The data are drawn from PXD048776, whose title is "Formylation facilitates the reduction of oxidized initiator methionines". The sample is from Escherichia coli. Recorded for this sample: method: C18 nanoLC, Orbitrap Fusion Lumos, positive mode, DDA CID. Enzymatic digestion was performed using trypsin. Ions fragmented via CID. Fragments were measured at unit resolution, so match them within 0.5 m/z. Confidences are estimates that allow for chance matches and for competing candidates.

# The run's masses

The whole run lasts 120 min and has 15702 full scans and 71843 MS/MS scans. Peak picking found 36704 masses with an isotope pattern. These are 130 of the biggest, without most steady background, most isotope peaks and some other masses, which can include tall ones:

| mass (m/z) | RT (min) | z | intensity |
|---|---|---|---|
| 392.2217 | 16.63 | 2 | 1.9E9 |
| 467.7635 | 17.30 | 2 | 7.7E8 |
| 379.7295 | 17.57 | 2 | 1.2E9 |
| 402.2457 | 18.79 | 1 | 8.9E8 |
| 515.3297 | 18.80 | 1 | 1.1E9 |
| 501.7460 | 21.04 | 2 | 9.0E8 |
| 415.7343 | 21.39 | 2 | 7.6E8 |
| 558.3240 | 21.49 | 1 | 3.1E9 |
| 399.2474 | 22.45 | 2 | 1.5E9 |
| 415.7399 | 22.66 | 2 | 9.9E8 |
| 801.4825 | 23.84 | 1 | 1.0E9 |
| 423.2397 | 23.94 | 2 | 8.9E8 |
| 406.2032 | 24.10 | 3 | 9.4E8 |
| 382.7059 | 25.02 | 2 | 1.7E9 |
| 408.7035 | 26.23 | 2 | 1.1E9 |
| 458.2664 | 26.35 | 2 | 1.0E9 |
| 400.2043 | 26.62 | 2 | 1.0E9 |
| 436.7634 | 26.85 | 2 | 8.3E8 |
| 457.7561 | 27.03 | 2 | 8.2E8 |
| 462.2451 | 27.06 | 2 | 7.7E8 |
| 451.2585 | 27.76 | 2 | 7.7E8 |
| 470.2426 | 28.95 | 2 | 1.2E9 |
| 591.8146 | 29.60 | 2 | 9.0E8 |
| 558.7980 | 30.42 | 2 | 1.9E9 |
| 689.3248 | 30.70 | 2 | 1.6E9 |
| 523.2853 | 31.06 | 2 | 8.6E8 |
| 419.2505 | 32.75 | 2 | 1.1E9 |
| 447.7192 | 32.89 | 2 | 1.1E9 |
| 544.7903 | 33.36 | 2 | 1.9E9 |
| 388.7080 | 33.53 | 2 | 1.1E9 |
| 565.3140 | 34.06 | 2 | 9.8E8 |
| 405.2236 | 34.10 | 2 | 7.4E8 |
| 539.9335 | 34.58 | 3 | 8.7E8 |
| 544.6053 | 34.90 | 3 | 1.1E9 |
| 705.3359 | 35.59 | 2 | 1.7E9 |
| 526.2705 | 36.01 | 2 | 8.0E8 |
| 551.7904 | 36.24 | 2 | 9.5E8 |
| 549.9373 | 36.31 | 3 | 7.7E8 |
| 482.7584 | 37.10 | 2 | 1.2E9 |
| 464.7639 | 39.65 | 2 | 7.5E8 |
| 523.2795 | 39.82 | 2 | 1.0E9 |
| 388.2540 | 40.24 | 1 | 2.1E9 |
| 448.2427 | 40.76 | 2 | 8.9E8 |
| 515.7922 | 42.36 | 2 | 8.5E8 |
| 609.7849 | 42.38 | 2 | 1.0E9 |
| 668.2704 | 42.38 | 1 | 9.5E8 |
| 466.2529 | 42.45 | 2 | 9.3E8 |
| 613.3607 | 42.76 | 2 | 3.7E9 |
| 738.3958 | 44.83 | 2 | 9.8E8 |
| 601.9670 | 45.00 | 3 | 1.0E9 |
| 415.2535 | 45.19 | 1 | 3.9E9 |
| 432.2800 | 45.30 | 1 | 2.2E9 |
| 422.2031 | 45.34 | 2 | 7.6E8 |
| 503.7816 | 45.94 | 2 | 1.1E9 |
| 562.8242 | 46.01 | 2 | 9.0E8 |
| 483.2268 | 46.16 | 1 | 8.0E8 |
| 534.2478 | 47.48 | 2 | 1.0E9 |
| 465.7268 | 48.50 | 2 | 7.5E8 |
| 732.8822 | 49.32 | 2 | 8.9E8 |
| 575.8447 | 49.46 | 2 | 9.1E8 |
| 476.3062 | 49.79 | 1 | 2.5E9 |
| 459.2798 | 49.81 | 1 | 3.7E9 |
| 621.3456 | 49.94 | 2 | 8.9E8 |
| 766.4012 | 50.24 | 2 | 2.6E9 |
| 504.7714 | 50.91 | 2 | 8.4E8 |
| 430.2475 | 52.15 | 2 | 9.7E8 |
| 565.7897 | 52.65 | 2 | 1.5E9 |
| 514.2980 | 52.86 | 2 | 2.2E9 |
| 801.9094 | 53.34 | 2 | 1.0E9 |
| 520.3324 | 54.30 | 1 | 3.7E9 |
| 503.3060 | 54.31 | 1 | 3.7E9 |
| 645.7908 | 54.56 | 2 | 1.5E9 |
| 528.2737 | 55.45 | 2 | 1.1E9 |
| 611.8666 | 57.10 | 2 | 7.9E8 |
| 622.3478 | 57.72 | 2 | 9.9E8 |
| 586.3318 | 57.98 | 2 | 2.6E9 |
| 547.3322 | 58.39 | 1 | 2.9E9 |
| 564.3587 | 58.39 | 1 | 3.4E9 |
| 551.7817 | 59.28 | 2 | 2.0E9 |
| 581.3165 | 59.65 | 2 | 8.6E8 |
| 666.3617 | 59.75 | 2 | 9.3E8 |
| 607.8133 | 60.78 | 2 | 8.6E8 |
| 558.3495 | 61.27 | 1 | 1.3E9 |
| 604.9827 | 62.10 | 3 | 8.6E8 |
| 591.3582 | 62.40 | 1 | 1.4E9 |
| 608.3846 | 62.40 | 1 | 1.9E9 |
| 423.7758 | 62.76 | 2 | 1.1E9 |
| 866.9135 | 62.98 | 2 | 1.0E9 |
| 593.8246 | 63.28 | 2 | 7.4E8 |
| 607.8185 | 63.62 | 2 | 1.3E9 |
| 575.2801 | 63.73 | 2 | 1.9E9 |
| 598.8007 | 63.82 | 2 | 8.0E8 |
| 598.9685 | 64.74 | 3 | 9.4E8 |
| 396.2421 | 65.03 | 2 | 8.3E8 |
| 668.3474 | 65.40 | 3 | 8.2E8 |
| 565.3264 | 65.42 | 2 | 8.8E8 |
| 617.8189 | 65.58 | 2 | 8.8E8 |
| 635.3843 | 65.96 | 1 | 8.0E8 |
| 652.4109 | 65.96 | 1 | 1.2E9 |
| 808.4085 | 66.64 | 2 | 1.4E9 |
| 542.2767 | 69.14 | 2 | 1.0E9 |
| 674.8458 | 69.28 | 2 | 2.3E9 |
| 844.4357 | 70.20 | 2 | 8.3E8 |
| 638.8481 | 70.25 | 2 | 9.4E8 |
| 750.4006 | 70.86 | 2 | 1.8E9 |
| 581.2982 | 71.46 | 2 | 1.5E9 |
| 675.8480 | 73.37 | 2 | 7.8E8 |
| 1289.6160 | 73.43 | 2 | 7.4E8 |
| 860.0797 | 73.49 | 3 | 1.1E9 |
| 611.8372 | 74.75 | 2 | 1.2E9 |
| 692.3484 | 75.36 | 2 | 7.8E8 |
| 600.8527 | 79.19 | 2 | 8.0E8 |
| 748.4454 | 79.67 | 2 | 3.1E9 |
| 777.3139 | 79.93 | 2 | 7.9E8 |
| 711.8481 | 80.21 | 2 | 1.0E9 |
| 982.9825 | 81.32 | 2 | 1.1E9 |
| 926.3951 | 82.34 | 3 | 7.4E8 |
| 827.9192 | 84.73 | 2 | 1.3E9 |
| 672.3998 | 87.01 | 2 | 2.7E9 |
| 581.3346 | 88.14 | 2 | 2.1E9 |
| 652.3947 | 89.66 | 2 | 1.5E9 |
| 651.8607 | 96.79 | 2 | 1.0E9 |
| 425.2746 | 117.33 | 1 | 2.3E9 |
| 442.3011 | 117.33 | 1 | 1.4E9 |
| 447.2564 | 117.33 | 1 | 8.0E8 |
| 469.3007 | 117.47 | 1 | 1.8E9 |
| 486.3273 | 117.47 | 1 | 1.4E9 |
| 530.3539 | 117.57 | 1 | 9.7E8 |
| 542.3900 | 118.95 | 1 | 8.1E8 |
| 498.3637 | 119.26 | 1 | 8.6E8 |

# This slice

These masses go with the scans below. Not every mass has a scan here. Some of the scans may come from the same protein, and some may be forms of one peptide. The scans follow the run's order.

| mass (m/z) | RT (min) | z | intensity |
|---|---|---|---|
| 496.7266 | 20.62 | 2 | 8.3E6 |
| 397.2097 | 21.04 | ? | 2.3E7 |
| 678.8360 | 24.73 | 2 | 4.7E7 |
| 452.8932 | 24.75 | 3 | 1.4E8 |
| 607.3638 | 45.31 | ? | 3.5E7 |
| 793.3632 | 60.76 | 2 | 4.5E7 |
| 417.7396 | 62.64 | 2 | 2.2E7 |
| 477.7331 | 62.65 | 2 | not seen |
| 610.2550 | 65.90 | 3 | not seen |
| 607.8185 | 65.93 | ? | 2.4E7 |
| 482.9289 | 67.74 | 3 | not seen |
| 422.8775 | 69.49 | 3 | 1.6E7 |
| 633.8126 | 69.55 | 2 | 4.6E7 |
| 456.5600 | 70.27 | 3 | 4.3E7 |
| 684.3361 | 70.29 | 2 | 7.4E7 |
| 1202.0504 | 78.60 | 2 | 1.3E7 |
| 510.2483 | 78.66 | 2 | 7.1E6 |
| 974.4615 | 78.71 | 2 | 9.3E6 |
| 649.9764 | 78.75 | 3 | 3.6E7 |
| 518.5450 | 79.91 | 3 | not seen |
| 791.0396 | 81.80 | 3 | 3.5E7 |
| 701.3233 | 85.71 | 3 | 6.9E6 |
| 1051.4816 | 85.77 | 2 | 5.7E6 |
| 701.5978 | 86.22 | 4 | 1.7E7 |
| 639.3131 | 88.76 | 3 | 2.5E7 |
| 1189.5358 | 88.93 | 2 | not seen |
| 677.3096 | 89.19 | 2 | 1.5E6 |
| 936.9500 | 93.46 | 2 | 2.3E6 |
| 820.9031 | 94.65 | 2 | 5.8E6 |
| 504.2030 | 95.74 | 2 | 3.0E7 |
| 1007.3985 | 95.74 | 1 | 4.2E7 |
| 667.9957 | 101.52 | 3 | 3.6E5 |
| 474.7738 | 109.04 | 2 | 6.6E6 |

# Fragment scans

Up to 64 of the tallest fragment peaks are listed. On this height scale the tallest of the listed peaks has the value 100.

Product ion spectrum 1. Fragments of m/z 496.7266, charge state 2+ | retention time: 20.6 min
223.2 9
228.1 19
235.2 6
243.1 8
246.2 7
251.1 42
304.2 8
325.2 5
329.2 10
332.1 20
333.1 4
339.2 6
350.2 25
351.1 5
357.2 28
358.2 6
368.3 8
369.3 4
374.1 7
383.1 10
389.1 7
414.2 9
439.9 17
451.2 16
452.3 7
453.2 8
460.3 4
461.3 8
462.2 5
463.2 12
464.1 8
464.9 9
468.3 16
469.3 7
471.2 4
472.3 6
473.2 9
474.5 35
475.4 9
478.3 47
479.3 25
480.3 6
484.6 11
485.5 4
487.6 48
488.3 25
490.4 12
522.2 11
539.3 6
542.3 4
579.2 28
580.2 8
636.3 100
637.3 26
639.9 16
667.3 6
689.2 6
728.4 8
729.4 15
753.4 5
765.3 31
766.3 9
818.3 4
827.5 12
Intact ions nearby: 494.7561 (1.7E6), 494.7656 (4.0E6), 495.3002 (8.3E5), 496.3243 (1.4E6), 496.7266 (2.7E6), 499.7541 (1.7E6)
Peptide matches:
- GGLEGGAM(+15.99)ER	99%
Source protein: Tryptophanase (tnaA, P0A853)
Peak identities: b3 228.1; y2 304.2; a4 329.2; b4-H2O 339.2; b4 357.2; b4 isotope 358.2; y7++ 383.1; b5 414.2; y8++ 439.9; y3 451.2; y3 isotope 452.3; b6-H2O 453.2; y9++ 468.3; b6 471.2; p-H2O++ 487.6; y4 522.2; b7 542.3; y5 579.2; y5 isotope 580.2; y6 636.3; y6 isotope 637.3; b8 689.2; y7 765.3; y7 isotope 766.3; b9 818.3

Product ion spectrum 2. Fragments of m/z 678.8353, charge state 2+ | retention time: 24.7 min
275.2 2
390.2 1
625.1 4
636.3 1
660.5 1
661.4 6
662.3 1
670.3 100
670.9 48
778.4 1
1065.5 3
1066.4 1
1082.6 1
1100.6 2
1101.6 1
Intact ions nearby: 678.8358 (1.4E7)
Peptide matches:
- QQAGGHAAFVDAGK	90%
Source protein: Tryptophanase (tnaA, P0A853)
Peak identities: y3 275.2; y4 390.2; y6 636.3; p-H2O++ 670.3; y8 778.4; b11-NH3 1065.5; b11-NH3 isotope 1066.4; y12 1100.6; y12 isotope 1101.6

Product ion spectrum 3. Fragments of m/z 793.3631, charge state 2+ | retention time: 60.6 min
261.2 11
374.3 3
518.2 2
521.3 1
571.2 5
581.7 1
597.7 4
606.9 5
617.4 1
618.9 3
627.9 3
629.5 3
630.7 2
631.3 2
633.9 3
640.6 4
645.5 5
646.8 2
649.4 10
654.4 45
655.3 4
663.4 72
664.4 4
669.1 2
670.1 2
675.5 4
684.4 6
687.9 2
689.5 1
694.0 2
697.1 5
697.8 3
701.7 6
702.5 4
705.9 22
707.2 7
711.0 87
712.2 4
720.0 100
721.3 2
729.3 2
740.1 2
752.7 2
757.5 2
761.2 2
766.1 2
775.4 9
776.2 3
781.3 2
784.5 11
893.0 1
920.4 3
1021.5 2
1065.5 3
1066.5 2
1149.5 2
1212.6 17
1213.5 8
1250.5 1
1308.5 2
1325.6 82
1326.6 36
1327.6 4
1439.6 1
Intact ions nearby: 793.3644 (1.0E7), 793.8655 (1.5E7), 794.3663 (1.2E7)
Peptide matches:
- ATYTQTHM(+15.99)DFIIE	99%
Source protein: Tryptophanase (tnaA, P0A853)
Peak identities: y2 261.2; y3 374.3; y4 521.3; b6-NH3 649.4; b11-H2O++ 654.4; b11++ 663.4; b12-H2O++ 711.0; b12++ 720.0; a7 775.4; p-H2O++ 784.5; y7 920.4; y8 1021.5; b9 1065.5; b9 isotope 1066.5; b10 1212.6; b10 isotope 1213.5; b11 1325.6; b11 isotope 1326.6

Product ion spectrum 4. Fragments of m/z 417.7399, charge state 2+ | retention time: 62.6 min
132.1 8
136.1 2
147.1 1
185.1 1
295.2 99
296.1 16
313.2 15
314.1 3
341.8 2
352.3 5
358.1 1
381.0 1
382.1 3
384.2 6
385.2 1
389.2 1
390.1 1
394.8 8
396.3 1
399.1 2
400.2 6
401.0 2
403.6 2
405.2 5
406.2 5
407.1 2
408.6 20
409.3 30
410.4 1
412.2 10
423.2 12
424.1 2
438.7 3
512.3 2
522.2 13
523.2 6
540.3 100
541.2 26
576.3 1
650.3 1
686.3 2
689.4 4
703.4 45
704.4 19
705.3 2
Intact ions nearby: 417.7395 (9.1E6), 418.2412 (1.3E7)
Peptide matches:
- IAQVQYL	99%
Source protein: Tryptophanase (tnaA, P0A853)
Peak identities: y1 132.1; y2 295.2; b3 313.2; a4 384.2; y3-H2O 405.2; p-H2O++ 408.6; b4 412.2; y3 423.2; y3 isotope 424.1; y4 522.2; b5 540.3; b5 isotope 541.2; b6-NH3 686.3; b6 703.4

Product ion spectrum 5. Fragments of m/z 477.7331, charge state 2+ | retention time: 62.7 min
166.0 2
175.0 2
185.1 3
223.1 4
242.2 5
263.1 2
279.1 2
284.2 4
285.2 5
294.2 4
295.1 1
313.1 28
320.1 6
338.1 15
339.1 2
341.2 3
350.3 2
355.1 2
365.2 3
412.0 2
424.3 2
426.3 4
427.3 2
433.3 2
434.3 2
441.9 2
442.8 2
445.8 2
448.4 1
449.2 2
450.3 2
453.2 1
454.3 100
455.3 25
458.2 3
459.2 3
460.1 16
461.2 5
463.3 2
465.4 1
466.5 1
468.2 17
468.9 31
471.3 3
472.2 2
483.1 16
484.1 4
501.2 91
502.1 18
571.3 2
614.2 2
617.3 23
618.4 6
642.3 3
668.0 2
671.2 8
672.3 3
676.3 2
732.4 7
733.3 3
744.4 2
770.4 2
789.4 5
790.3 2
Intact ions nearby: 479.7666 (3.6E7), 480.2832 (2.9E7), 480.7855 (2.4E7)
Peptide matches:
- LAVGLYDGM(+15.99)	99%
Source protein: Tryptophanase (tnaA, P0A853)
Peak identities: b2 185.1; y2 223.1; b3 284.2; a4 313.1; y3-H2O 320.1; y3 338.1; b4 341.2; a5 426.3; b5 454.3; b5 isotope 455.3; p-H2O++ 468.9; y4-H2O 483.1; y4-H2O isotope 484.1; y4 501.2; y4 isotope 502.1; b6 617.3; b6 isotope 618.4; y6 671.2; y6 isotope 672.3; b7 732.4; b7 isotope 733.3; y7 770.4; b8 789.4; b8 isotope 790.3

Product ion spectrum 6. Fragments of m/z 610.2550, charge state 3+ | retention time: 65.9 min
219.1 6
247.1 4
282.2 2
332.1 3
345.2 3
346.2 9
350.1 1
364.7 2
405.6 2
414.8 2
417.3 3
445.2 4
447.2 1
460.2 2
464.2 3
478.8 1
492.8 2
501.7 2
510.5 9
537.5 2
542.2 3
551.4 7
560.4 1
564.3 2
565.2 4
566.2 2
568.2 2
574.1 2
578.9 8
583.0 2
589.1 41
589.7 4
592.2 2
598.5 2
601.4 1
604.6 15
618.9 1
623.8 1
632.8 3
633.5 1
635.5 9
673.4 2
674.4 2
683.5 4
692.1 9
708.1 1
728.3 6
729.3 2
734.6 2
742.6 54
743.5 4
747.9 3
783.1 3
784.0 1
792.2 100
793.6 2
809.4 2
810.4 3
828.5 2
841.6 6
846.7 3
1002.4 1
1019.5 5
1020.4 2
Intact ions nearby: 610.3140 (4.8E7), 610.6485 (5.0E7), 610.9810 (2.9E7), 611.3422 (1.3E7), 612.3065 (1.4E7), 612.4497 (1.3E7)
Peptide matches:
- M(+15.99)KDDSFFDVYTEC(+57.02)R	85%
Source protein: Tryptophanase (tnaA, P0A853)
Peak identities: y3 464.2; b8++ 501.7; b9++ 551.4; y4 565.2; y4 isotope 566.2; p-H2O+++ 604.6; b10++ 632.8; b11++ 683.5; y5 728.3; y5 isotope 729.3; b12++ 747.9; y6-NH3 810.4; y13++ 841.6

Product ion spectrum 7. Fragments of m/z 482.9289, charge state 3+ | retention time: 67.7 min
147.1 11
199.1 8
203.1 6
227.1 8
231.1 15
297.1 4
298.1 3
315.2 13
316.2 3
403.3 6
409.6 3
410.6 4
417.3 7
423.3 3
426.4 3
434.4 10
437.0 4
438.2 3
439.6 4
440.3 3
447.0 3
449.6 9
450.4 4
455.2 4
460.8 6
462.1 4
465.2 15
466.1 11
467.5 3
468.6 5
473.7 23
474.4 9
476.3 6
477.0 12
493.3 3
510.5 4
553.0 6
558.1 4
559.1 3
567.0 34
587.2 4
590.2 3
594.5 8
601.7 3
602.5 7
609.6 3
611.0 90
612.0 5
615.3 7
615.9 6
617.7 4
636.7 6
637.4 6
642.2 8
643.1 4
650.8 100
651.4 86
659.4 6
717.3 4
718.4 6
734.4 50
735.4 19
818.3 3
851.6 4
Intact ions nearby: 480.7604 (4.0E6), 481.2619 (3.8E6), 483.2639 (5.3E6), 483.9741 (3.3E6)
Peptide matches:
- LLPHIPADQFPAQ	99%
Source protein: Tryptophanase (tnaA, P0A853)
Peak identities: y1 147.1; a2 199.1; b2 227.1; b4++ 231.1; y3 315.2; y4 462.1; p-H2O+++ 477.0; b9++ 493.3; b10++ 567.0; y5 590.2; y11++ 611.0; b12-H2O++ or b12-NH3++ 642.2; b12++ 650.8

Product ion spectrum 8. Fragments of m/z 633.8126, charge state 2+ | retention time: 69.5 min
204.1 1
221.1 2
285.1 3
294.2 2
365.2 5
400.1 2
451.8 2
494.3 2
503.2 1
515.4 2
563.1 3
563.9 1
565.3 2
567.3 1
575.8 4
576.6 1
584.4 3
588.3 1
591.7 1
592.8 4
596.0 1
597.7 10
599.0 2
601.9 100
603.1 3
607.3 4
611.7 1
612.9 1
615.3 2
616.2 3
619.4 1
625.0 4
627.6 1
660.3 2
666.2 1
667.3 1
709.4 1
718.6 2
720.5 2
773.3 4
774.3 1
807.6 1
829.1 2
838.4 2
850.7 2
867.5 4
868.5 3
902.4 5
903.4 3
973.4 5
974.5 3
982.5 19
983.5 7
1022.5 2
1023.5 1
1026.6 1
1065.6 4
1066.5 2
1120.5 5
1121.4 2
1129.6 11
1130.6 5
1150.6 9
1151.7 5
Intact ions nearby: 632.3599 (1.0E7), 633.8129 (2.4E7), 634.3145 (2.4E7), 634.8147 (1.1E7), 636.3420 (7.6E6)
Peptide matches:
- HM(+15.99)DFIIEAFK	99%
Source protein: Tryptophanase (tnaA, P0A853)
Peak identities: b2 285.1; y2 294.2; y3 365.2; y4 494.3; y9++ 565.3; y5 607.3; b5 660.3; b6 773.3; b6 isotope 774.3; y7 867.5; y7 isotope 868.5; b7 902.4; b7 isotope 903.4; b8 973.4; b8 isotope 974.5; y8 982.5; y8 isotope 983.5; b9 1120.5; b9 isotope 1121.4; y9 1129.6; y9 isotope 1130.6

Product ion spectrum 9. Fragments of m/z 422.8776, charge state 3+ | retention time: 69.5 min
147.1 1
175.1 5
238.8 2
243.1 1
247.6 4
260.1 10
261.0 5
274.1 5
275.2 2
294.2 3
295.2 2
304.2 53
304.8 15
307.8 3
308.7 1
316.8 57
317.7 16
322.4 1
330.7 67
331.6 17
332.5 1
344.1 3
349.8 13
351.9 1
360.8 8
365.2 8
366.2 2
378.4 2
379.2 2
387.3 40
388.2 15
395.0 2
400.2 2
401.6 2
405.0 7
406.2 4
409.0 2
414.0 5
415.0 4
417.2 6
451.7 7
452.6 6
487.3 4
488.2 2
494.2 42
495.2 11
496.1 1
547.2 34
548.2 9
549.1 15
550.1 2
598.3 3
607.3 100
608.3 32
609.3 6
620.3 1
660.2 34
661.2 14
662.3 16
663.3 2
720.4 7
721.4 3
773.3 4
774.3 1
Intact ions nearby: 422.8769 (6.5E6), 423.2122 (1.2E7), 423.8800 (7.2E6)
Same neutral mass as scan 8, at another charge and at about the same time. The peaks in common include scan 8's b5, b6, y2, y3, y4 and y5.
Peptide matches:
- HM(+15.99)DFIIEAFK	99%
Source protein: Tryptophanase (tnaA, P0A853)
Peak identities: y4++ 247.6; b4++ 274.1; y2 294.2; y5++ 304.2; b5++ 330.7; y6++ 360.8; y3 365.2; y3 isotope 366.2; b6++ 387.3; b3 400.2; b7++ 451.7; b8++ 487.3; y4 494.2; y4 isotope 495.2; b4 547.2; b4 isotope 548.2; y5 607.3; y5 isotope 608.3; b5 660.2; b5 isotope 661.2; y6 720.4; y6 isotope 721.4; b6 773.3; b6 isotope 774.3

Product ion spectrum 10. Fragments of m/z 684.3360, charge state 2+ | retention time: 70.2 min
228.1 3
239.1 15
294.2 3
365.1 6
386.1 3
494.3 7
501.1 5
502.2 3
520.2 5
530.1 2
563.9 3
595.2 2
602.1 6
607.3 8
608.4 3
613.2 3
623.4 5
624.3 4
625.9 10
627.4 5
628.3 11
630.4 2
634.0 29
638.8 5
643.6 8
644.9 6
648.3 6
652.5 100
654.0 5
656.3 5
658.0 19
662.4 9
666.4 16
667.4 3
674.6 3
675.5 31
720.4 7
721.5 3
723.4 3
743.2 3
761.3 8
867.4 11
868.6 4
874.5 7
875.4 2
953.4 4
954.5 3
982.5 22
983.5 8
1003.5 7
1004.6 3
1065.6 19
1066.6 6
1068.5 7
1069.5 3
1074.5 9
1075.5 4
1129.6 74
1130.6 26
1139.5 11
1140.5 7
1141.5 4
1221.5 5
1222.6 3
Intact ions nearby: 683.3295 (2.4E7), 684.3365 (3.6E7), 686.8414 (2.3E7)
Against scan 9, the neutral mass is about 101.05 Da heavier. The peaks in common include that scan's y2, y3, y4, y5 and y6. Shifted by that mass: that scan's b3 to 501.1 (b4 here), b4 to 648.3 (b5 here), b5 to 761.3 (b6 here), b6 to 874.5 (b7 here).
Peptide matches:
- THM(+15.99)DFIIEAFK	99%
Source protein: Tryptophanase (tnaA, P0A853)
Peak identities: b2 239.1; y2 294.2; y3 365.1; b3 386.1; y4 494.3; b4 501.1; y5 607.3; y5 isotope 608.4; y10++ 634.0; b5 648.3; p-H2O++ 675.5; y6 720.4; y6 isotope 721.5; b6 761.3; y7 867.4; y7 isotope 868.6; b7 874.5; b7 isotope 875.4; y8 982.5; y8 isotope 983.5; b8 1003.5; b8 isotope 1004.6; b9 1074.5; b9 isotope 1075.5; y9 1129.6; y9 isotope 1130.6; b10 1221.5; b10 isotope 1222.6

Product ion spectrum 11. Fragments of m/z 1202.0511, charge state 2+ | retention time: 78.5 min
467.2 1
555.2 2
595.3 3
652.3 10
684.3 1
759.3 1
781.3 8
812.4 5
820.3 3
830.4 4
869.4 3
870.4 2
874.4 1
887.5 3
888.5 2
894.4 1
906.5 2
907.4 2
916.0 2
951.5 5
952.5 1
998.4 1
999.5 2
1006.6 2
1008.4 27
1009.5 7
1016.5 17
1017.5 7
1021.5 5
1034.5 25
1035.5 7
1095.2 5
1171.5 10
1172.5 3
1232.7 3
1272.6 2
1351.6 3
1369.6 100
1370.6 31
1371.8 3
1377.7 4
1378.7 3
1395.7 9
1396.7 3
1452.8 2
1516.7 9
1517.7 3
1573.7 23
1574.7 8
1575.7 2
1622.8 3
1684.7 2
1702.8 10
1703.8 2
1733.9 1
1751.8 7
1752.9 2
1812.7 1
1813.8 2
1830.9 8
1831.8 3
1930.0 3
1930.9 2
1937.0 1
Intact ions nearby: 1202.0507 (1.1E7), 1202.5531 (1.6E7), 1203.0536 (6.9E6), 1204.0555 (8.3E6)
Peptide matches:
- TLC(+57.02)VVQEGFPTYGGLEGGAM(+31.99)ER	85%
Source protein: Tryptophanase (tnaA, P0A853)
Peak identities: y5 595.3; y6 652.3; y7 781.3; b7-H2O 812.4; b7 830.4; b8-H2O 869.4; b8 887.5; b8 isotope 888.5; y8 894.4; y9 951.5; y9 isotope 952.5; a9 1006.6; y10 1008.4; y10 isotope 1009.5; b9-H2O 1016.5; b9 1034.5; b9 isotope 1035.5; y20++ 1095.2; y11 1171.5; y11 isotope 1172.5; b11 1232.7; y13-H2O 1351.6; y13 1369.6; y13 isotope 1370.6; b12-H2O 1377.7; b12 1395.7; b12 isotope 1396.7; b13 1452.8; y14 1516.7; y14 isotope 1517.7; y15 1573.7; y15 isotope 1574.7; b15 1622.8; y16-H2O 1684.7; y16 1702.8; y16 isotope 1703.8; b16-H2O 1733.9; b16 1751.8; b16 isotope 1752.9; y17-NH3 1813.8; y17 1830.9; y17 isotope 1831.8; y18 1930.0; y18 isotope 1930.9; b19 1937.0

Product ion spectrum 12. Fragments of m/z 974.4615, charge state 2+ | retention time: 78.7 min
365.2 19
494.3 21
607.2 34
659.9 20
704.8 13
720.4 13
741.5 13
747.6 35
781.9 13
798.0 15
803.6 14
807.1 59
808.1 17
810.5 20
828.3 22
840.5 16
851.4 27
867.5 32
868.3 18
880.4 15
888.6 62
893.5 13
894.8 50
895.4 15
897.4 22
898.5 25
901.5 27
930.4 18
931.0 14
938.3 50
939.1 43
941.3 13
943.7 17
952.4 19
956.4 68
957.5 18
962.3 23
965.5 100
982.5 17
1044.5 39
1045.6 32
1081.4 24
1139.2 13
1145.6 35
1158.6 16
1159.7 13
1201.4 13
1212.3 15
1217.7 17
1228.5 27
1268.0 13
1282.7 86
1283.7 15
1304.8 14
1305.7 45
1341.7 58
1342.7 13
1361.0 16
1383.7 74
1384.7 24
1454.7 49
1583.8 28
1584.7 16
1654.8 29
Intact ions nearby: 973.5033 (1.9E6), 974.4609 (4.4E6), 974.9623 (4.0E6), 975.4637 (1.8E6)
Compared with scan 3, the neutral mass is about 362.20 Da heavier. Moved by the same mass, divided by the ion's charge: that scan's b12++ to 901.5 (b15++ here), y7 to 1282.7 (y10 here), y8 to 1383.7 (y11 here).
Peptide matches:
- ATYTQTHM(+31.99)DFIIEAFK	90%
Source protein: Tryptophanase (tnaA, P0A853)
Peak identities: y3 365.2; y4 494.3; y5 607.2; y6 720.4; y13-H2O++ 798.0; y13++ 807.1; y7 867.5; y7 isotope 868.3; y14++ 888.6; b15++ 901.5; p-H2O++ 965.5; y8 982.5; b9 1081.4; y9 1145.6; b10 1228.5; y10 1282.7; y10 isotope 1283.7; b11 1341.7; b11 isotope 1342.7; y11 1383.7; y11 isotope 1384.7; b12 1454.7; b13 1583.8; b13 isotope 1584.7; b14 1654.8

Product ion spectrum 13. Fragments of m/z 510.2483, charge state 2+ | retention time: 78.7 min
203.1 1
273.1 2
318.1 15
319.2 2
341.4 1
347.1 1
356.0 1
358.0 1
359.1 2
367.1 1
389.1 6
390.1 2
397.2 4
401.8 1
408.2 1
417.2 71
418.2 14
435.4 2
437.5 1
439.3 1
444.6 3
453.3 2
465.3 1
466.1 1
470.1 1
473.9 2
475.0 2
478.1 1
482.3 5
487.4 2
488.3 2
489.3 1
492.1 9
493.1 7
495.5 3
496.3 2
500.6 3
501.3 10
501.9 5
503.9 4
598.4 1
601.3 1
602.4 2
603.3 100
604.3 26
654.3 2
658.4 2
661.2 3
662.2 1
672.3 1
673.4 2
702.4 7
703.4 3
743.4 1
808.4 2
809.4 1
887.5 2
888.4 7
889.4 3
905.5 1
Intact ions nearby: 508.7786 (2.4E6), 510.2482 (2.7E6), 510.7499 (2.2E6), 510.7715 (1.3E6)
Peptide matches:
- DAMVPM(+15.99)GGLL	75%
Source protein: Tryptophanase (tnaA, P0A853), if the peptide is right
Peak identities: b3 318.1; y4 359.1; a4 389.1; b4 417.2; b4 isotope 418.2; p-H2O++ 501.3; y6 603.3; y6 isotope 604.3; b6 661.2; b6 isotope 662.2; y7 702.4; y7 isotope 703.4; b9 888.4; b9 isotope 889.4

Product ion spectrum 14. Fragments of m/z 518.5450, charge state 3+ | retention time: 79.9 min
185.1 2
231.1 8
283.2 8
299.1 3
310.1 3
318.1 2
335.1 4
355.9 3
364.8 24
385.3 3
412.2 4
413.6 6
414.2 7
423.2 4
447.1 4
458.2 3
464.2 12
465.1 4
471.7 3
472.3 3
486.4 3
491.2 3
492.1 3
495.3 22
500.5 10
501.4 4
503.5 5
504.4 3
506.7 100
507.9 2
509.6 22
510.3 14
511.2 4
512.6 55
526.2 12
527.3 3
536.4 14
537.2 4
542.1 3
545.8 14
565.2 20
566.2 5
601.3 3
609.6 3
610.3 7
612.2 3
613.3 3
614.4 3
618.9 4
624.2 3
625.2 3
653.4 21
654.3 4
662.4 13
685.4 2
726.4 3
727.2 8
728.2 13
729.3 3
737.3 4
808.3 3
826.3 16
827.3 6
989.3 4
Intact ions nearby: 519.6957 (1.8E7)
Compared with scan 6, the neutral mass is about 275.13 Da lighter. Shared peaks include scan 6's y3, y4 and y5. Moved by the same mass, divided by the ion's charge: that scan's b10++ to 495.3 (b8++ here).
Peptide matches:
- DDSFFDVYTEC(+57.02)R	99%
Source protein: Tryptophanase (tnaA, P0A853)
Peak identities: b2 231.1; y4++ 283.2; y2 335.1; y3 464.2; y7++ 471.7; b8++ 495.3; p-H2O+++ 512.6; y4 565.2; y4 isotope 566.2; b5 612.2; y9++ 618.9; y10-H2O++ 653.4; y10++ 662.4; b6 727.2; y5 728.2; y5 isotope 729.3; b7-H2O 808.3; b7 826.3; b8 989.3

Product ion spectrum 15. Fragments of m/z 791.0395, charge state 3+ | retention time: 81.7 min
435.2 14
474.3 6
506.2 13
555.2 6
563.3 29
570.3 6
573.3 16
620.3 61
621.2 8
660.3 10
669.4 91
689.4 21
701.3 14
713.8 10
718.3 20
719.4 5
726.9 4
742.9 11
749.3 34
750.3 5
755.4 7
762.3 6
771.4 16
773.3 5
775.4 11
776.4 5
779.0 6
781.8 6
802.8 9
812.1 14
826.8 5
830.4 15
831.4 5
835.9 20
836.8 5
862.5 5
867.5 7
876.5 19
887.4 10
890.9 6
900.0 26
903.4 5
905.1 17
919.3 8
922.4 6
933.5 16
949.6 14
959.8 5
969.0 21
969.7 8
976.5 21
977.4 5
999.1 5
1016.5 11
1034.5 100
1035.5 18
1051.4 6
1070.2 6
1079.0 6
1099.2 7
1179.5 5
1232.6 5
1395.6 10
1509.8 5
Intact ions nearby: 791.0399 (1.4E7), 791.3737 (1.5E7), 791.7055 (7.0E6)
Compared with scan 11, this peptide measures about 31.99 Da lighter. Shared peaks include that scan's b7, b8, b11 and b12. Shifted by that mass: scan 11's y5 to 563.3, y6 to 620.3, y7 to 749.3, y8 to 862.5, y9 to 919.3.
Peptide matches:
- TLC(+57.02)VVQEGFPTYGGLEGGAMER	99%
Source protein: Tryptophanase (tnaA, P0A853)
Peak identities: y3 435.2; b4 474.3; y4 506.2; b5-H2O 555.2; y5 563.3; y11++ 570.3; b5 573.3; y6 620.3; y6 isotope 621.2; y13-H2O++ 660.3; y13++ 669.4; b12-H2O++ 689.4; b6 701.3; b13-H2O++ or b13-NH3++ 718.3; b13++ 726.9; y14++ 742.9; y7 749.3; y7 isotope 750.3; b14++ 755.4; y15-H2O++ 762.3; y15++ 771.4; b15-H2O++ 802.8; b15++ 812.1; y16-H2O++ 826.8; b7 830.4; b7 isotope 831.4; y16++ 835.9; y8 862.5; b16-H2O++ 867.5; b16++ 876.5; b8 887.4; y17-H2O++ 890.9; y17++ 900.0; b17++ 905.1; y9 919.3; b18++ 933.5; y18++ 949.6; b19++ 969.0; y10 976.5; y10 isotope 977.4; y19++ 999.1; b9-H2O 1016.5; b20++ or b9 1034.5; y20++ 1079.0; b21++ 1099.2; b11 1232.6; b12 1395.6; b14 1509.8

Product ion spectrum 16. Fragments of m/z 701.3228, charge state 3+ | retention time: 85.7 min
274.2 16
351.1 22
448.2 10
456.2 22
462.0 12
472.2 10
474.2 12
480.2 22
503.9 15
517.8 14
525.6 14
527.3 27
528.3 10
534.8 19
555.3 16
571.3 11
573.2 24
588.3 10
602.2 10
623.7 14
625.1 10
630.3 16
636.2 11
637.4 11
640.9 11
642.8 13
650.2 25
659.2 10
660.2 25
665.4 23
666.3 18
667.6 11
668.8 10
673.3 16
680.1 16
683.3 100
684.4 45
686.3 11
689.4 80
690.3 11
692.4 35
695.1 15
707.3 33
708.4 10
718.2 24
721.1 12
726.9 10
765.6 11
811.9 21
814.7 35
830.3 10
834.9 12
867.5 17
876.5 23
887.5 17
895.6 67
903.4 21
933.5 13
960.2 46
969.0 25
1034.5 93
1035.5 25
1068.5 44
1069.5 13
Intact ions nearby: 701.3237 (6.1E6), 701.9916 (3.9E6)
Relative to scan 15, this peptide measures about 269.15 Da lighter. The peaks in common include scan 15's b5, b7, b8, b13++, b15++, b16++, b18++ and b19++. Moved by the same mass: that scan's y6 to 351.1 (y4 here), y7 to 480.2 (y5 here), y9 to 650.2 (y7 here), y10 to 707.3 (y8 here).
Peptide matches:
- TLC(+57.02)VVQEGFPTYGGLEGGAM(+15.99)	90%
Source protein: Tryptophanase (tnaA, P0A853)
Peak identities: y4 351.1; b4-H2O 456.2; b4 474.2; y5 480.2; b5-H2O 555.3; b5 573.2; y7 650.2; a6 673.3; b6-H2O 683.3; b6-H2O isotope 684.4; b12-H2O++ 689.4; y8 707.3; y8 isotope 708.4; b13++ 726.9; b15++ 811.9; b7 830.3; b16-H2O++ 867.5; b16++ 876.5; b8 887.5; b18++ 933.5; b19-H2O++ 960.2; b19++ 969.0; b9 1034.5; b9 isotope 1035.5; y11 1068.5; y11 isotope 1069.5

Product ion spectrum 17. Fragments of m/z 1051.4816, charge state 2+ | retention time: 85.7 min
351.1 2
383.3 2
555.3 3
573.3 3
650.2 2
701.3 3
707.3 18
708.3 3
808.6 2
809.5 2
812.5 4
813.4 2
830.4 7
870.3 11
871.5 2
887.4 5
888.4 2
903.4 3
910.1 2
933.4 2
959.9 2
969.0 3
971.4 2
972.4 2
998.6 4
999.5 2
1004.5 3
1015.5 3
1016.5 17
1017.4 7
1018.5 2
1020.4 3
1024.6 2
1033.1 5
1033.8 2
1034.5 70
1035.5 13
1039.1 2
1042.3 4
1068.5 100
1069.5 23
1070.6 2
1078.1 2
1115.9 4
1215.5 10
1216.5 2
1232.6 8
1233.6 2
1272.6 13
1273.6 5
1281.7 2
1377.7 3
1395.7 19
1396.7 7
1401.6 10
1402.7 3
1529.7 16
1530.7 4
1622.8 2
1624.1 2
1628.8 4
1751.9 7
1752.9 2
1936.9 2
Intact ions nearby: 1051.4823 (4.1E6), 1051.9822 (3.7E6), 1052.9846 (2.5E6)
Same neutral mass as scan 16, at another charge and at about the same time. Recurring here: scan 16's b5, b7, b8, b9, y4, y8 and y11.
Peptide matches:
- TLC(+57.02)VVQEGFPTYGGLEGGAM(+15.99)	99%
Source protein: Tryptophanase (tnaA, P0A853)
Peak identities: y4 351.1; b5-H2O 555.3; b5 573.3; b6 701.3; y8 707.3; y8 isotope 708.3; b7-H2O 812.5; b7 830.4; y9 870.3; y9 isotope 871.5; b8 887.4; b8 isotope 888.4; y10 971.4; y10 isotope 972.4; b9-H2O 1016.5; b9 1034.5; b9 isotope 1035.5; y11 1068.5; y11 isotope 1069.5; y12 1215.5; y12 isotope 1216.5; b11 1232.6; b11 isotope 1233.6; y13 1272.6; y13 isotope 1273.6; b12-H2O 1377.7; b12 1395.7; b12 isotope 1396.7; y14 1401.6; y14 isotope 1402.7; y15 1529.7; y15 isotope 1530.7; b15 1622.8; y16 1628.8; b16 1751.9; b16 isotope 1752.9; b19 1936.9

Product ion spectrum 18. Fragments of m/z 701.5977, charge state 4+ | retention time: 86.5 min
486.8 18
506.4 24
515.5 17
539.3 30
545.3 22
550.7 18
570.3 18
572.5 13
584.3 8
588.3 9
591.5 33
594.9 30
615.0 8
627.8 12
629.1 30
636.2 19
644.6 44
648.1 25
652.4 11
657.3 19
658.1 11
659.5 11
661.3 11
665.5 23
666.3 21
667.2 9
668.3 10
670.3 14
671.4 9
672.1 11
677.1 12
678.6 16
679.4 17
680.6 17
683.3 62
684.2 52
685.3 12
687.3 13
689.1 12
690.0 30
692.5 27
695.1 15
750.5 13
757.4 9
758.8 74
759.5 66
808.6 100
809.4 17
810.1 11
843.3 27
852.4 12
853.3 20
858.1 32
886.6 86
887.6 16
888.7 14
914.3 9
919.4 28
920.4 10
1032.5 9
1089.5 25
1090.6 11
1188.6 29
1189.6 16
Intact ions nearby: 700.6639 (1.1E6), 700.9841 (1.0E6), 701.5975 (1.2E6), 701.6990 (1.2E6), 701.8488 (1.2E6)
Peptide matches:
- YLVDGLEEIGVVC(+57.02)QQAGGHAAFVDAGK	99%
Source protein: Tryptophanase (tnaA, P0A853)
Peak identities: y18+++ 591.5; b11++ 594.9; y13++ 615.0; y6 636.2; b6 661.3; y15++ 758.8; y16++ 808.6; b15++ 852.4; y17++ 858.1; y18++ 886.6; b8 919.4; b8 isotope 920.4; b9 1032.5; b10 1089.5; b10 isotope 1090.6; b11 1188.6; b11 isotope 1189.6

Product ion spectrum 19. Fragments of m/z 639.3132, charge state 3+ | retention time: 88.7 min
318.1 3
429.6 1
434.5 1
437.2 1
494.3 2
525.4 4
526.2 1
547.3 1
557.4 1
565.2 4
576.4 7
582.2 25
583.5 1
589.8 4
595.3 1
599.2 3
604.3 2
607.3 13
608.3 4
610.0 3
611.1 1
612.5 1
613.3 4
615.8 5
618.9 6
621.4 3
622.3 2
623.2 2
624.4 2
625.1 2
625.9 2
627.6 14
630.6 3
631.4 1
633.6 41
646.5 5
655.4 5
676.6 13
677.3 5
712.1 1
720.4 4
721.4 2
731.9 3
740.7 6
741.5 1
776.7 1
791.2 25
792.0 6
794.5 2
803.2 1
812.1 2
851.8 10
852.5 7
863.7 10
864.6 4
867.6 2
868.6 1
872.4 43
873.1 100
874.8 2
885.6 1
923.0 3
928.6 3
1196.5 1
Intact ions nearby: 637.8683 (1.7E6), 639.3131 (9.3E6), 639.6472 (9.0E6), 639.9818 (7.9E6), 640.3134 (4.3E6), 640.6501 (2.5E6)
Relative to scan 12, the neutral mass is about 31.99 Da lighter. Recurring here: that scan's y4, y5, y6 and y7. Shifted by that mass, divided by the ion's charge: scan 12's y13++ to 791.2, y14++ to 872.4.
Peptide matches:
- ATYTQTHMDFIIEAFK	99%
Source protein: Tryptophanase (tnaA, P0A853)
Peak identities: b3-H2O 318.1; y4 494.3; b9++ 525.4; b5 565.2; y14+++ 582.2; y5 607.3; y5 isotope 608.3; y10++ 625.9; p-H2O+++ 633.6; b11++ 655.4; y11++ 676.6; y6 720.4; y6 isotope 721.4; y13++ 791.2; y14-H2O++ or y14-NH3++ 863.7; y7 867.6; y7 isotope 868.6; y14++ 872.4; y15++ 923.0

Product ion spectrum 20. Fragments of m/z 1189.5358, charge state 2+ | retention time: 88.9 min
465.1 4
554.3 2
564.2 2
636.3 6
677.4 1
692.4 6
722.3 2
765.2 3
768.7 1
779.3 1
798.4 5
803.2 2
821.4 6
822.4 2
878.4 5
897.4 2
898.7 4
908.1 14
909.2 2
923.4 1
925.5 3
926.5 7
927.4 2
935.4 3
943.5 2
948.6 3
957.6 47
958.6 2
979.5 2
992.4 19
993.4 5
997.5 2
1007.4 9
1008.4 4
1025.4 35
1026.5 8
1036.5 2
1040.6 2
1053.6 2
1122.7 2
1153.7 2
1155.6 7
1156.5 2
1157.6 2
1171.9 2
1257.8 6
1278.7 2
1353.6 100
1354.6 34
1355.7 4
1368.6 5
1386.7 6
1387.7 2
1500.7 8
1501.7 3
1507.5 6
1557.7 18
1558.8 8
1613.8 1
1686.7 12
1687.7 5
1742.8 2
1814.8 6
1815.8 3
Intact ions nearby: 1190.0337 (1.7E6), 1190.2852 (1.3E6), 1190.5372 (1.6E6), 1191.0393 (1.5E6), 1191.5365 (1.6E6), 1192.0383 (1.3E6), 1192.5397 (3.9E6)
Compared with scan 1, this peptide measures about 1385.62 Da heavier. Recurring here: scan 1's y6 and y7. Shifted by that mass: scan 1's b3 to 1613.8 (b15 here), b4 to 1742.8 (b16 here).
Peptide matches:
- TLC(+47.98)VVQEGFPTYGGLEGGAM(+15.99)ER	75%
Source protein: Tryptophanase (tnaA, P0A853), if the peptide is right
Peak identities: b4 465.1; b5 564.2; y6 636.3; b6 692.4; y7 765.2; b7 821.4; b7 isotope 822.4; y17++ 908.1; y9 935.4; y18++ 957.6; y10 992.4; y10 isotope 993.4; a9 997.5; b9-H2O 1007.4; b9 1025.4; b9 isotope 1026.5; y11 1155.6; y11 isotope 1156.5; y13 1353.6; y13 isotope 1354.6; b12-H2O 1368.6; b12 1386.7; b12 isotope 1387.7; y14 or b14 1500.7; y15 1557.7; y15 isotope 1558.8; b15 1613.8; y16 1686.7; y16 isotope 1687.7; b16 1742.8; y17 1814.8; y17 isotope 1815.8

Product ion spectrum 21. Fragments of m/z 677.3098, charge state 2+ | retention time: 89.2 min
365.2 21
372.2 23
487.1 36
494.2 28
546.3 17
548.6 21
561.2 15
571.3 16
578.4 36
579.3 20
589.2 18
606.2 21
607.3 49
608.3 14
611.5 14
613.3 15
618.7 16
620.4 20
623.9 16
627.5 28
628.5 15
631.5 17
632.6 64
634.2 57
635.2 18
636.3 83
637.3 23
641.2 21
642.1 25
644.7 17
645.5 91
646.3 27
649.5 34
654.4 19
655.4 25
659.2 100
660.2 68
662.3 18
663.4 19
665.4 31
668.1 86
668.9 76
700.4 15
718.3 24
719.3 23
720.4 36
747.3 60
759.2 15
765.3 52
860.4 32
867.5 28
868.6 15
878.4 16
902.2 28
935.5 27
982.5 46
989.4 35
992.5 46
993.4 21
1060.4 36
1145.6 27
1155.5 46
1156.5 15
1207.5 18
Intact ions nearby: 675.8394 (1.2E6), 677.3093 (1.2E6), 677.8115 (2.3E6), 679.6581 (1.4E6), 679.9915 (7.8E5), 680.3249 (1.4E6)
Relative to scan 1, the neutral mass is about 361.17 Da heavier. Recurring here: scan 1's y6 and y7. Shifted by that mass: scan 1's b3 to 589.2 (b6 here), b4 to 718.3 (b7 here).
Peptide matches:
- PTYGGLEGGAM(+15.99)ER	99%
Source protein: Tryptophanase (tnaA, P0A853)
Peak identities: y5-H2O or a6 561.2; b6-H2O 571.3; y11++ 578.4; b6 589.2; y6 636.3; y6 isotope 637.3; p-H2O++ 668.1; b7-H2O 700.4; b7 718.3; y7 765.3; y8 878.4; y9 935.5; y10 992.5; y10 isotope 993.4; y11 1155.5; y11 isotope 1156.5

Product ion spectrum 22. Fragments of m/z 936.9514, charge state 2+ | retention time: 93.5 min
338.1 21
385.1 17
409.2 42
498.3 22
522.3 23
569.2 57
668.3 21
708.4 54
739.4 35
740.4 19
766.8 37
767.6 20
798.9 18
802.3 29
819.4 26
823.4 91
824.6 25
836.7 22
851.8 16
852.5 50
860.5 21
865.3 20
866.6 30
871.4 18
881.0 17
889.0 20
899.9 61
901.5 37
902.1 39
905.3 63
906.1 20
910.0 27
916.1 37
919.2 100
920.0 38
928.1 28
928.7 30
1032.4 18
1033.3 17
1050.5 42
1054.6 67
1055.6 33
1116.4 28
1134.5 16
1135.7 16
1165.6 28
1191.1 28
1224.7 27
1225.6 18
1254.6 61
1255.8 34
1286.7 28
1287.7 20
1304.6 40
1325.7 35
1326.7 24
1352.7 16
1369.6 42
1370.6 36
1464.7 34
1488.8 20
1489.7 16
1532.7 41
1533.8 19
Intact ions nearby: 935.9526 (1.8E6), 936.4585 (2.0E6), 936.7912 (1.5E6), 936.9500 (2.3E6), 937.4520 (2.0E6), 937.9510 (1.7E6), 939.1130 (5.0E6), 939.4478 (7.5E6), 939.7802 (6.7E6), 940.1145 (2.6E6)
Peptide matches:
- AVGLYDGM(+15.99)NLDWLAYR	99%
Source protein: Tryptophanase (tnaA, P0A853)
Peak identities: y2 338.1; y3 409.2; y4 522.3; y5 708.4; y12++ 766.8; y6 823.4; y6 isotope 824.6; y15++ 901.5; p-H2O++ 928.1; y8 or b10 1050.5; b11 1165.6; y10 1254.6; y10 isotope 1255.8; y11-NH3 1352.7; y11 1369.6; y11 isotope 1370.6; b13 1464.7; y12 1532.7; y12 isotope 1533.8

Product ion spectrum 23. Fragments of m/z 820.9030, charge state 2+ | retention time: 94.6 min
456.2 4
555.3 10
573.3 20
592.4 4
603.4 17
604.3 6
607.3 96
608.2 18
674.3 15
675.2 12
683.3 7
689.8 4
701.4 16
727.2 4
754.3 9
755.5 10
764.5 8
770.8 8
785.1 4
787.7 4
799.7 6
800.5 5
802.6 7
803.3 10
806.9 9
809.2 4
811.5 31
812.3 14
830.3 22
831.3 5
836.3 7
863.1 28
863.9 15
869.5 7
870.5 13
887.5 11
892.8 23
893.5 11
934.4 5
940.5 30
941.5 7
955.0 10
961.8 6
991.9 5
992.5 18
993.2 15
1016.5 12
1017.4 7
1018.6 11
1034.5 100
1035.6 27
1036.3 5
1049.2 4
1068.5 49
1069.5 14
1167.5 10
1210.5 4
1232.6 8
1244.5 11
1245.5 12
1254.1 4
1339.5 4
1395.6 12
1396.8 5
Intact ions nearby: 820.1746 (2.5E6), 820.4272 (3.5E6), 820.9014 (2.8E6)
Compared with scan 15, this peptide measures about 730.31 Da lighter. The peaks in common include that scan's b5, b6, b8, b11 and b12.
Peptide matches:
- TLC(+57.02)VVQEGFPTYGGL	99%
Source protein: Tryptophanase (tnaA, P0A853)
Peak identities: b4-H2O 456.2; b5-H2O 555.3; b5 573.3; y6 607.3; y6 isotope 608.2; b6-H2O 683.3; b6 701.4; y7 754.3; y8 811.5; y8 isotope 812.3; b8-H2O 869.5; b8 887.5; y9 940.5; y9 isotope 941.5; b9-H2O 1016.5; b9 1034.5; b9 isotope 1035.6; y10 1068.5; y10 isotope 1069.5; y11 1167.5; b11 1232.6; b12 1395.6; b12 isotope 1396.8

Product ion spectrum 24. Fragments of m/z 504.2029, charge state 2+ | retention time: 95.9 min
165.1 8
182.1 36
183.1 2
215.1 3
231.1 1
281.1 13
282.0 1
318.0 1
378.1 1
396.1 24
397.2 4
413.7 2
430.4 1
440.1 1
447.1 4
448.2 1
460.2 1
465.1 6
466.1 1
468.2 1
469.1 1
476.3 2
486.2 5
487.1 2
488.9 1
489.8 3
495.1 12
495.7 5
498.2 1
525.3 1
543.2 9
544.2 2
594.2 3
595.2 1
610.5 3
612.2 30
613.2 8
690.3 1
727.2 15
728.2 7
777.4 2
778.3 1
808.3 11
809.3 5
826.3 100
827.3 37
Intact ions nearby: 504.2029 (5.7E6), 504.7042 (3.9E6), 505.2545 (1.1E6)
Compared with scan 14, the neutral mass is about 546.22 Da lighter. The peaks in common include scan 14's b5, b6 and b7. Moved by the same mass: scan 14's y5 to 182.1 (y1 here).
Peptide matches:
- DDSFFDVY	99%
Source protein: Tryptophanase (tnaA, P0A853)
Peak identities: y1-NH3 165.1; y1 182.1; y2 281.1; y3 396.1; y3 isotope 397.2; b4-H2O 447.1; b4-H2O isotope 448.2; b4 465.1; b4 isotope 466.1; p-H2O++ 495.1; y4 543.2; y4 isotope 544.2; b5-H2O 594.2; b5-H2O isotope 595.2; b5 612.2; b5 isotope 613.2; b6 727.2; b6 isotope 728.2; b7-H2O 808.3; b7 826.3; b7 isotope 827.3

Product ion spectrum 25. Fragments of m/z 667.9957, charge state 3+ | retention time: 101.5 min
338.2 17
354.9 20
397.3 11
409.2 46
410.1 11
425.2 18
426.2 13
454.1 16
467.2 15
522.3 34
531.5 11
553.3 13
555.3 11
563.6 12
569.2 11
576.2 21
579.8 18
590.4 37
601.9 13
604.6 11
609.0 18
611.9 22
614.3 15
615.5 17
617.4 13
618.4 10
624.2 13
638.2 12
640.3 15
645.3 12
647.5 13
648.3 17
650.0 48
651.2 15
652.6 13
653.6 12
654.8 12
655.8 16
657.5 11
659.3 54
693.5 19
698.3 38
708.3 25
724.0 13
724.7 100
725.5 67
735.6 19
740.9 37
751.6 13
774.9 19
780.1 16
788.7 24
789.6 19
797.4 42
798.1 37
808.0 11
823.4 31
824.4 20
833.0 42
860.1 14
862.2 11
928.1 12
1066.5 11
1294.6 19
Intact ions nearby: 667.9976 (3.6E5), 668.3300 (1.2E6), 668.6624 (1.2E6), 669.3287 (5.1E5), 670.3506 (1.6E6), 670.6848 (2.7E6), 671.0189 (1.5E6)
Relative to scan 22, this peptide measures about 129.08 Da heavier. Shared peaks include scan 22's y2, y3, y4, y5 and y6. Shifted by that mass: scan 22's b11 to 1294.6 (b12 here).
Peptide matches:
- LAVGLYDGM(+31.99)NLDWLAYR	85%
Source protein: Tryptophanase (tnaA, P0A853)
Peak identities: y2 338.2; y5++ 354.9; y3 409.2; y3 isotope 410.1; y4 522.3; b11++ 590.4; b6 617.4; b12++ 648.3; y11++ 693.5; y5 708.3; b13++ 740.9; y12++ 774.9; b14++ 797.4; y6 823.4; y6 isotope 824.4; b15++ 833.0; y14++ 860.1; b10 1066.5; b12 1294.6

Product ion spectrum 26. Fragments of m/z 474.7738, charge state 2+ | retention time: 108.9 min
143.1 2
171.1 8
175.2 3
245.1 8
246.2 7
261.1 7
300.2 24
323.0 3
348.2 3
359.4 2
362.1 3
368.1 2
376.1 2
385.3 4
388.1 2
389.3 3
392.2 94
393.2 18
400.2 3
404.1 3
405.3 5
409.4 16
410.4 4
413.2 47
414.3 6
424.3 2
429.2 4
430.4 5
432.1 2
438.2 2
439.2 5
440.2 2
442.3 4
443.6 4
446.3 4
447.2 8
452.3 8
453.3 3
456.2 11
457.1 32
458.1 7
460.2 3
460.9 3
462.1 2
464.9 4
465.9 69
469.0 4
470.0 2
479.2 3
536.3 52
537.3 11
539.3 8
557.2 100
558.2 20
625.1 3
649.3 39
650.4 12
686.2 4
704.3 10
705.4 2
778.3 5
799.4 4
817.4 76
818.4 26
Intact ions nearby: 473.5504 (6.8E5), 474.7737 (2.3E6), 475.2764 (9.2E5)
Peptide matches:
- AVEIGSFLL	99%
Source protein: Tryptophanase (tnaA, P0A853)
Peak identities: a2 143.1; b2 171.1; y2 245.1; b3 300.2; a4 385.3; y3 392.2; y3 isotope 393.2; b4 413.2; b4 isotope 414.3; b5-H2O 452.3; b5-H2O isotope 453.3; p-H2O++ 465.9; y4 479.2; y5 536.3; y5 isotope 537.3; b6-H2O 539.3; b6 557.2; b6 isotope 558.2; y6 649.3; y6 isotope 650.4; b7-H2O 686.2; b7 704.3; b7 isotope 705.4; y7 778.3; b8-H2O 799.4; b8 817.4; b8 isotope 818.4

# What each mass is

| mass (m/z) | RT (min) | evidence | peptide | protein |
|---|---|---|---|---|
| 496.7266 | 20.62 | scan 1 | GGLEGGAM(+15.99)ER | tnaA |
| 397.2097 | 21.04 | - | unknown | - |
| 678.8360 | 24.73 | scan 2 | QQAGGHAAFVDAGK | tnaA |
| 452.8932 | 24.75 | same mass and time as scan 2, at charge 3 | QQAGGHAAFVDAGK | tnaA |
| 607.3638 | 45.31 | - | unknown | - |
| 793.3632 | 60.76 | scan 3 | ATYTQTHM(+15.99)DFIIE | tnaA |
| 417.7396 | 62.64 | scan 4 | IAQVQYL | tnaA |
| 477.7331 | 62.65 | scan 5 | LAVGLYDGM(+15.99) | tnaA |
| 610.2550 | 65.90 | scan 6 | M(+15.99)KDDSFFDVYTEC(+57.02)R | tnaA |
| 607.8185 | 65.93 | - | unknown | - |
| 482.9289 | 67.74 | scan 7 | LLPHIPADQFPAQ | tnaA |
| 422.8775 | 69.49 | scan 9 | HM(+15.99)DFIIEAFK | tnaA |
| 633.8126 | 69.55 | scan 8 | HM(+15.99)DFIIEAFK | tnaA |
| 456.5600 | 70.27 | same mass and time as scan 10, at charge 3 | THM(+15.99)DFIIEAFK | tnaA |
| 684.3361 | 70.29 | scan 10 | THM(+15.99)DFIIEAFK | tnaA |
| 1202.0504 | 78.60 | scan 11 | TLC(+57.02)VVQEGFPTYGGLEGGAM(+31.99)ER | tnaA |
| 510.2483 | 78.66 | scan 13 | DAMVPM(+15.99)GGLL (uncertain) | tnaA, if the peptide is right |
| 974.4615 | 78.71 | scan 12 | ATYTQTHM(+31.99)DFIIEAFK | tnaA |
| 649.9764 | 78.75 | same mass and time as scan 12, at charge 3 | ATYTQTHM(+31.99)DFIIEAFK | tnaA |
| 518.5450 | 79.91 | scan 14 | DDSFFDVYTEC(+57.02)R | tnaA |
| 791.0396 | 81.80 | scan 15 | TLC(+57.02)VVQEGFPTYGGLEGGAMER | tnaA |
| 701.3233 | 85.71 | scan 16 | TLC(+57.02)VVQEGFPTYGGLEGGAM(+15.99) | tnaA |
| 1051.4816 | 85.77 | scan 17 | TLC(+57.02)VVQEGFPTYGGLEGGAM(+15.99) | tnaA |
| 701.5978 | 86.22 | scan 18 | YLVDGLEEIGVVC(+57.02)QQAGGHAAFVDAGK | tnaA |
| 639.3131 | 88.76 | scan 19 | ATYTQTHMDFIIEAFK | tnaA |
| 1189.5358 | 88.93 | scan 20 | TLC(+47.98)VVQEGFPTYGGLEGGAM(+15.99)ER (uncertain) | tnaA, if the peptide is right |
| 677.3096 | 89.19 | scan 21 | PTYGGLEGGAM(+15.99)ER | tnaA |
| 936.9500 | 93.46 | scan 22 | AVGLYDGM(+15.99)NLDWLAYR | tnaA |
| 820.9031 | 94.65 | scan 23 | TLC(+57.02)VVQEGFPTYGGL | tnaA |
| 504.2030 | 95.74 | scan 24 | DDSFFDVY | tnaA |
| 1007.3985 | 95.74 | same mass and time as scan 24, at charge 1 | DDSFFDVY | tnaA |
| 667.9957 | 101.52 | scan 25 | LAVGLYDGM(+31.99)NLDWLAYR | tnaA |
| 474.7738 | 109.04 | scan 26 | AVEIGSFLL | tnaA |

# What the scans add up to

- Scans 1, 2, 3, 4, 5, 6, 7, 8, 9, 10, 11, 12, 14, 15, 16, 17, 18, 19, 21, 22, 23, 24, 25 and 26: 20 peptides of Tryptophanase (tnaA, P0A853). These scans cover residues 282-379, 393-401 and 425-440 of its 471 residues. Scans 13 and 20 may belong here too.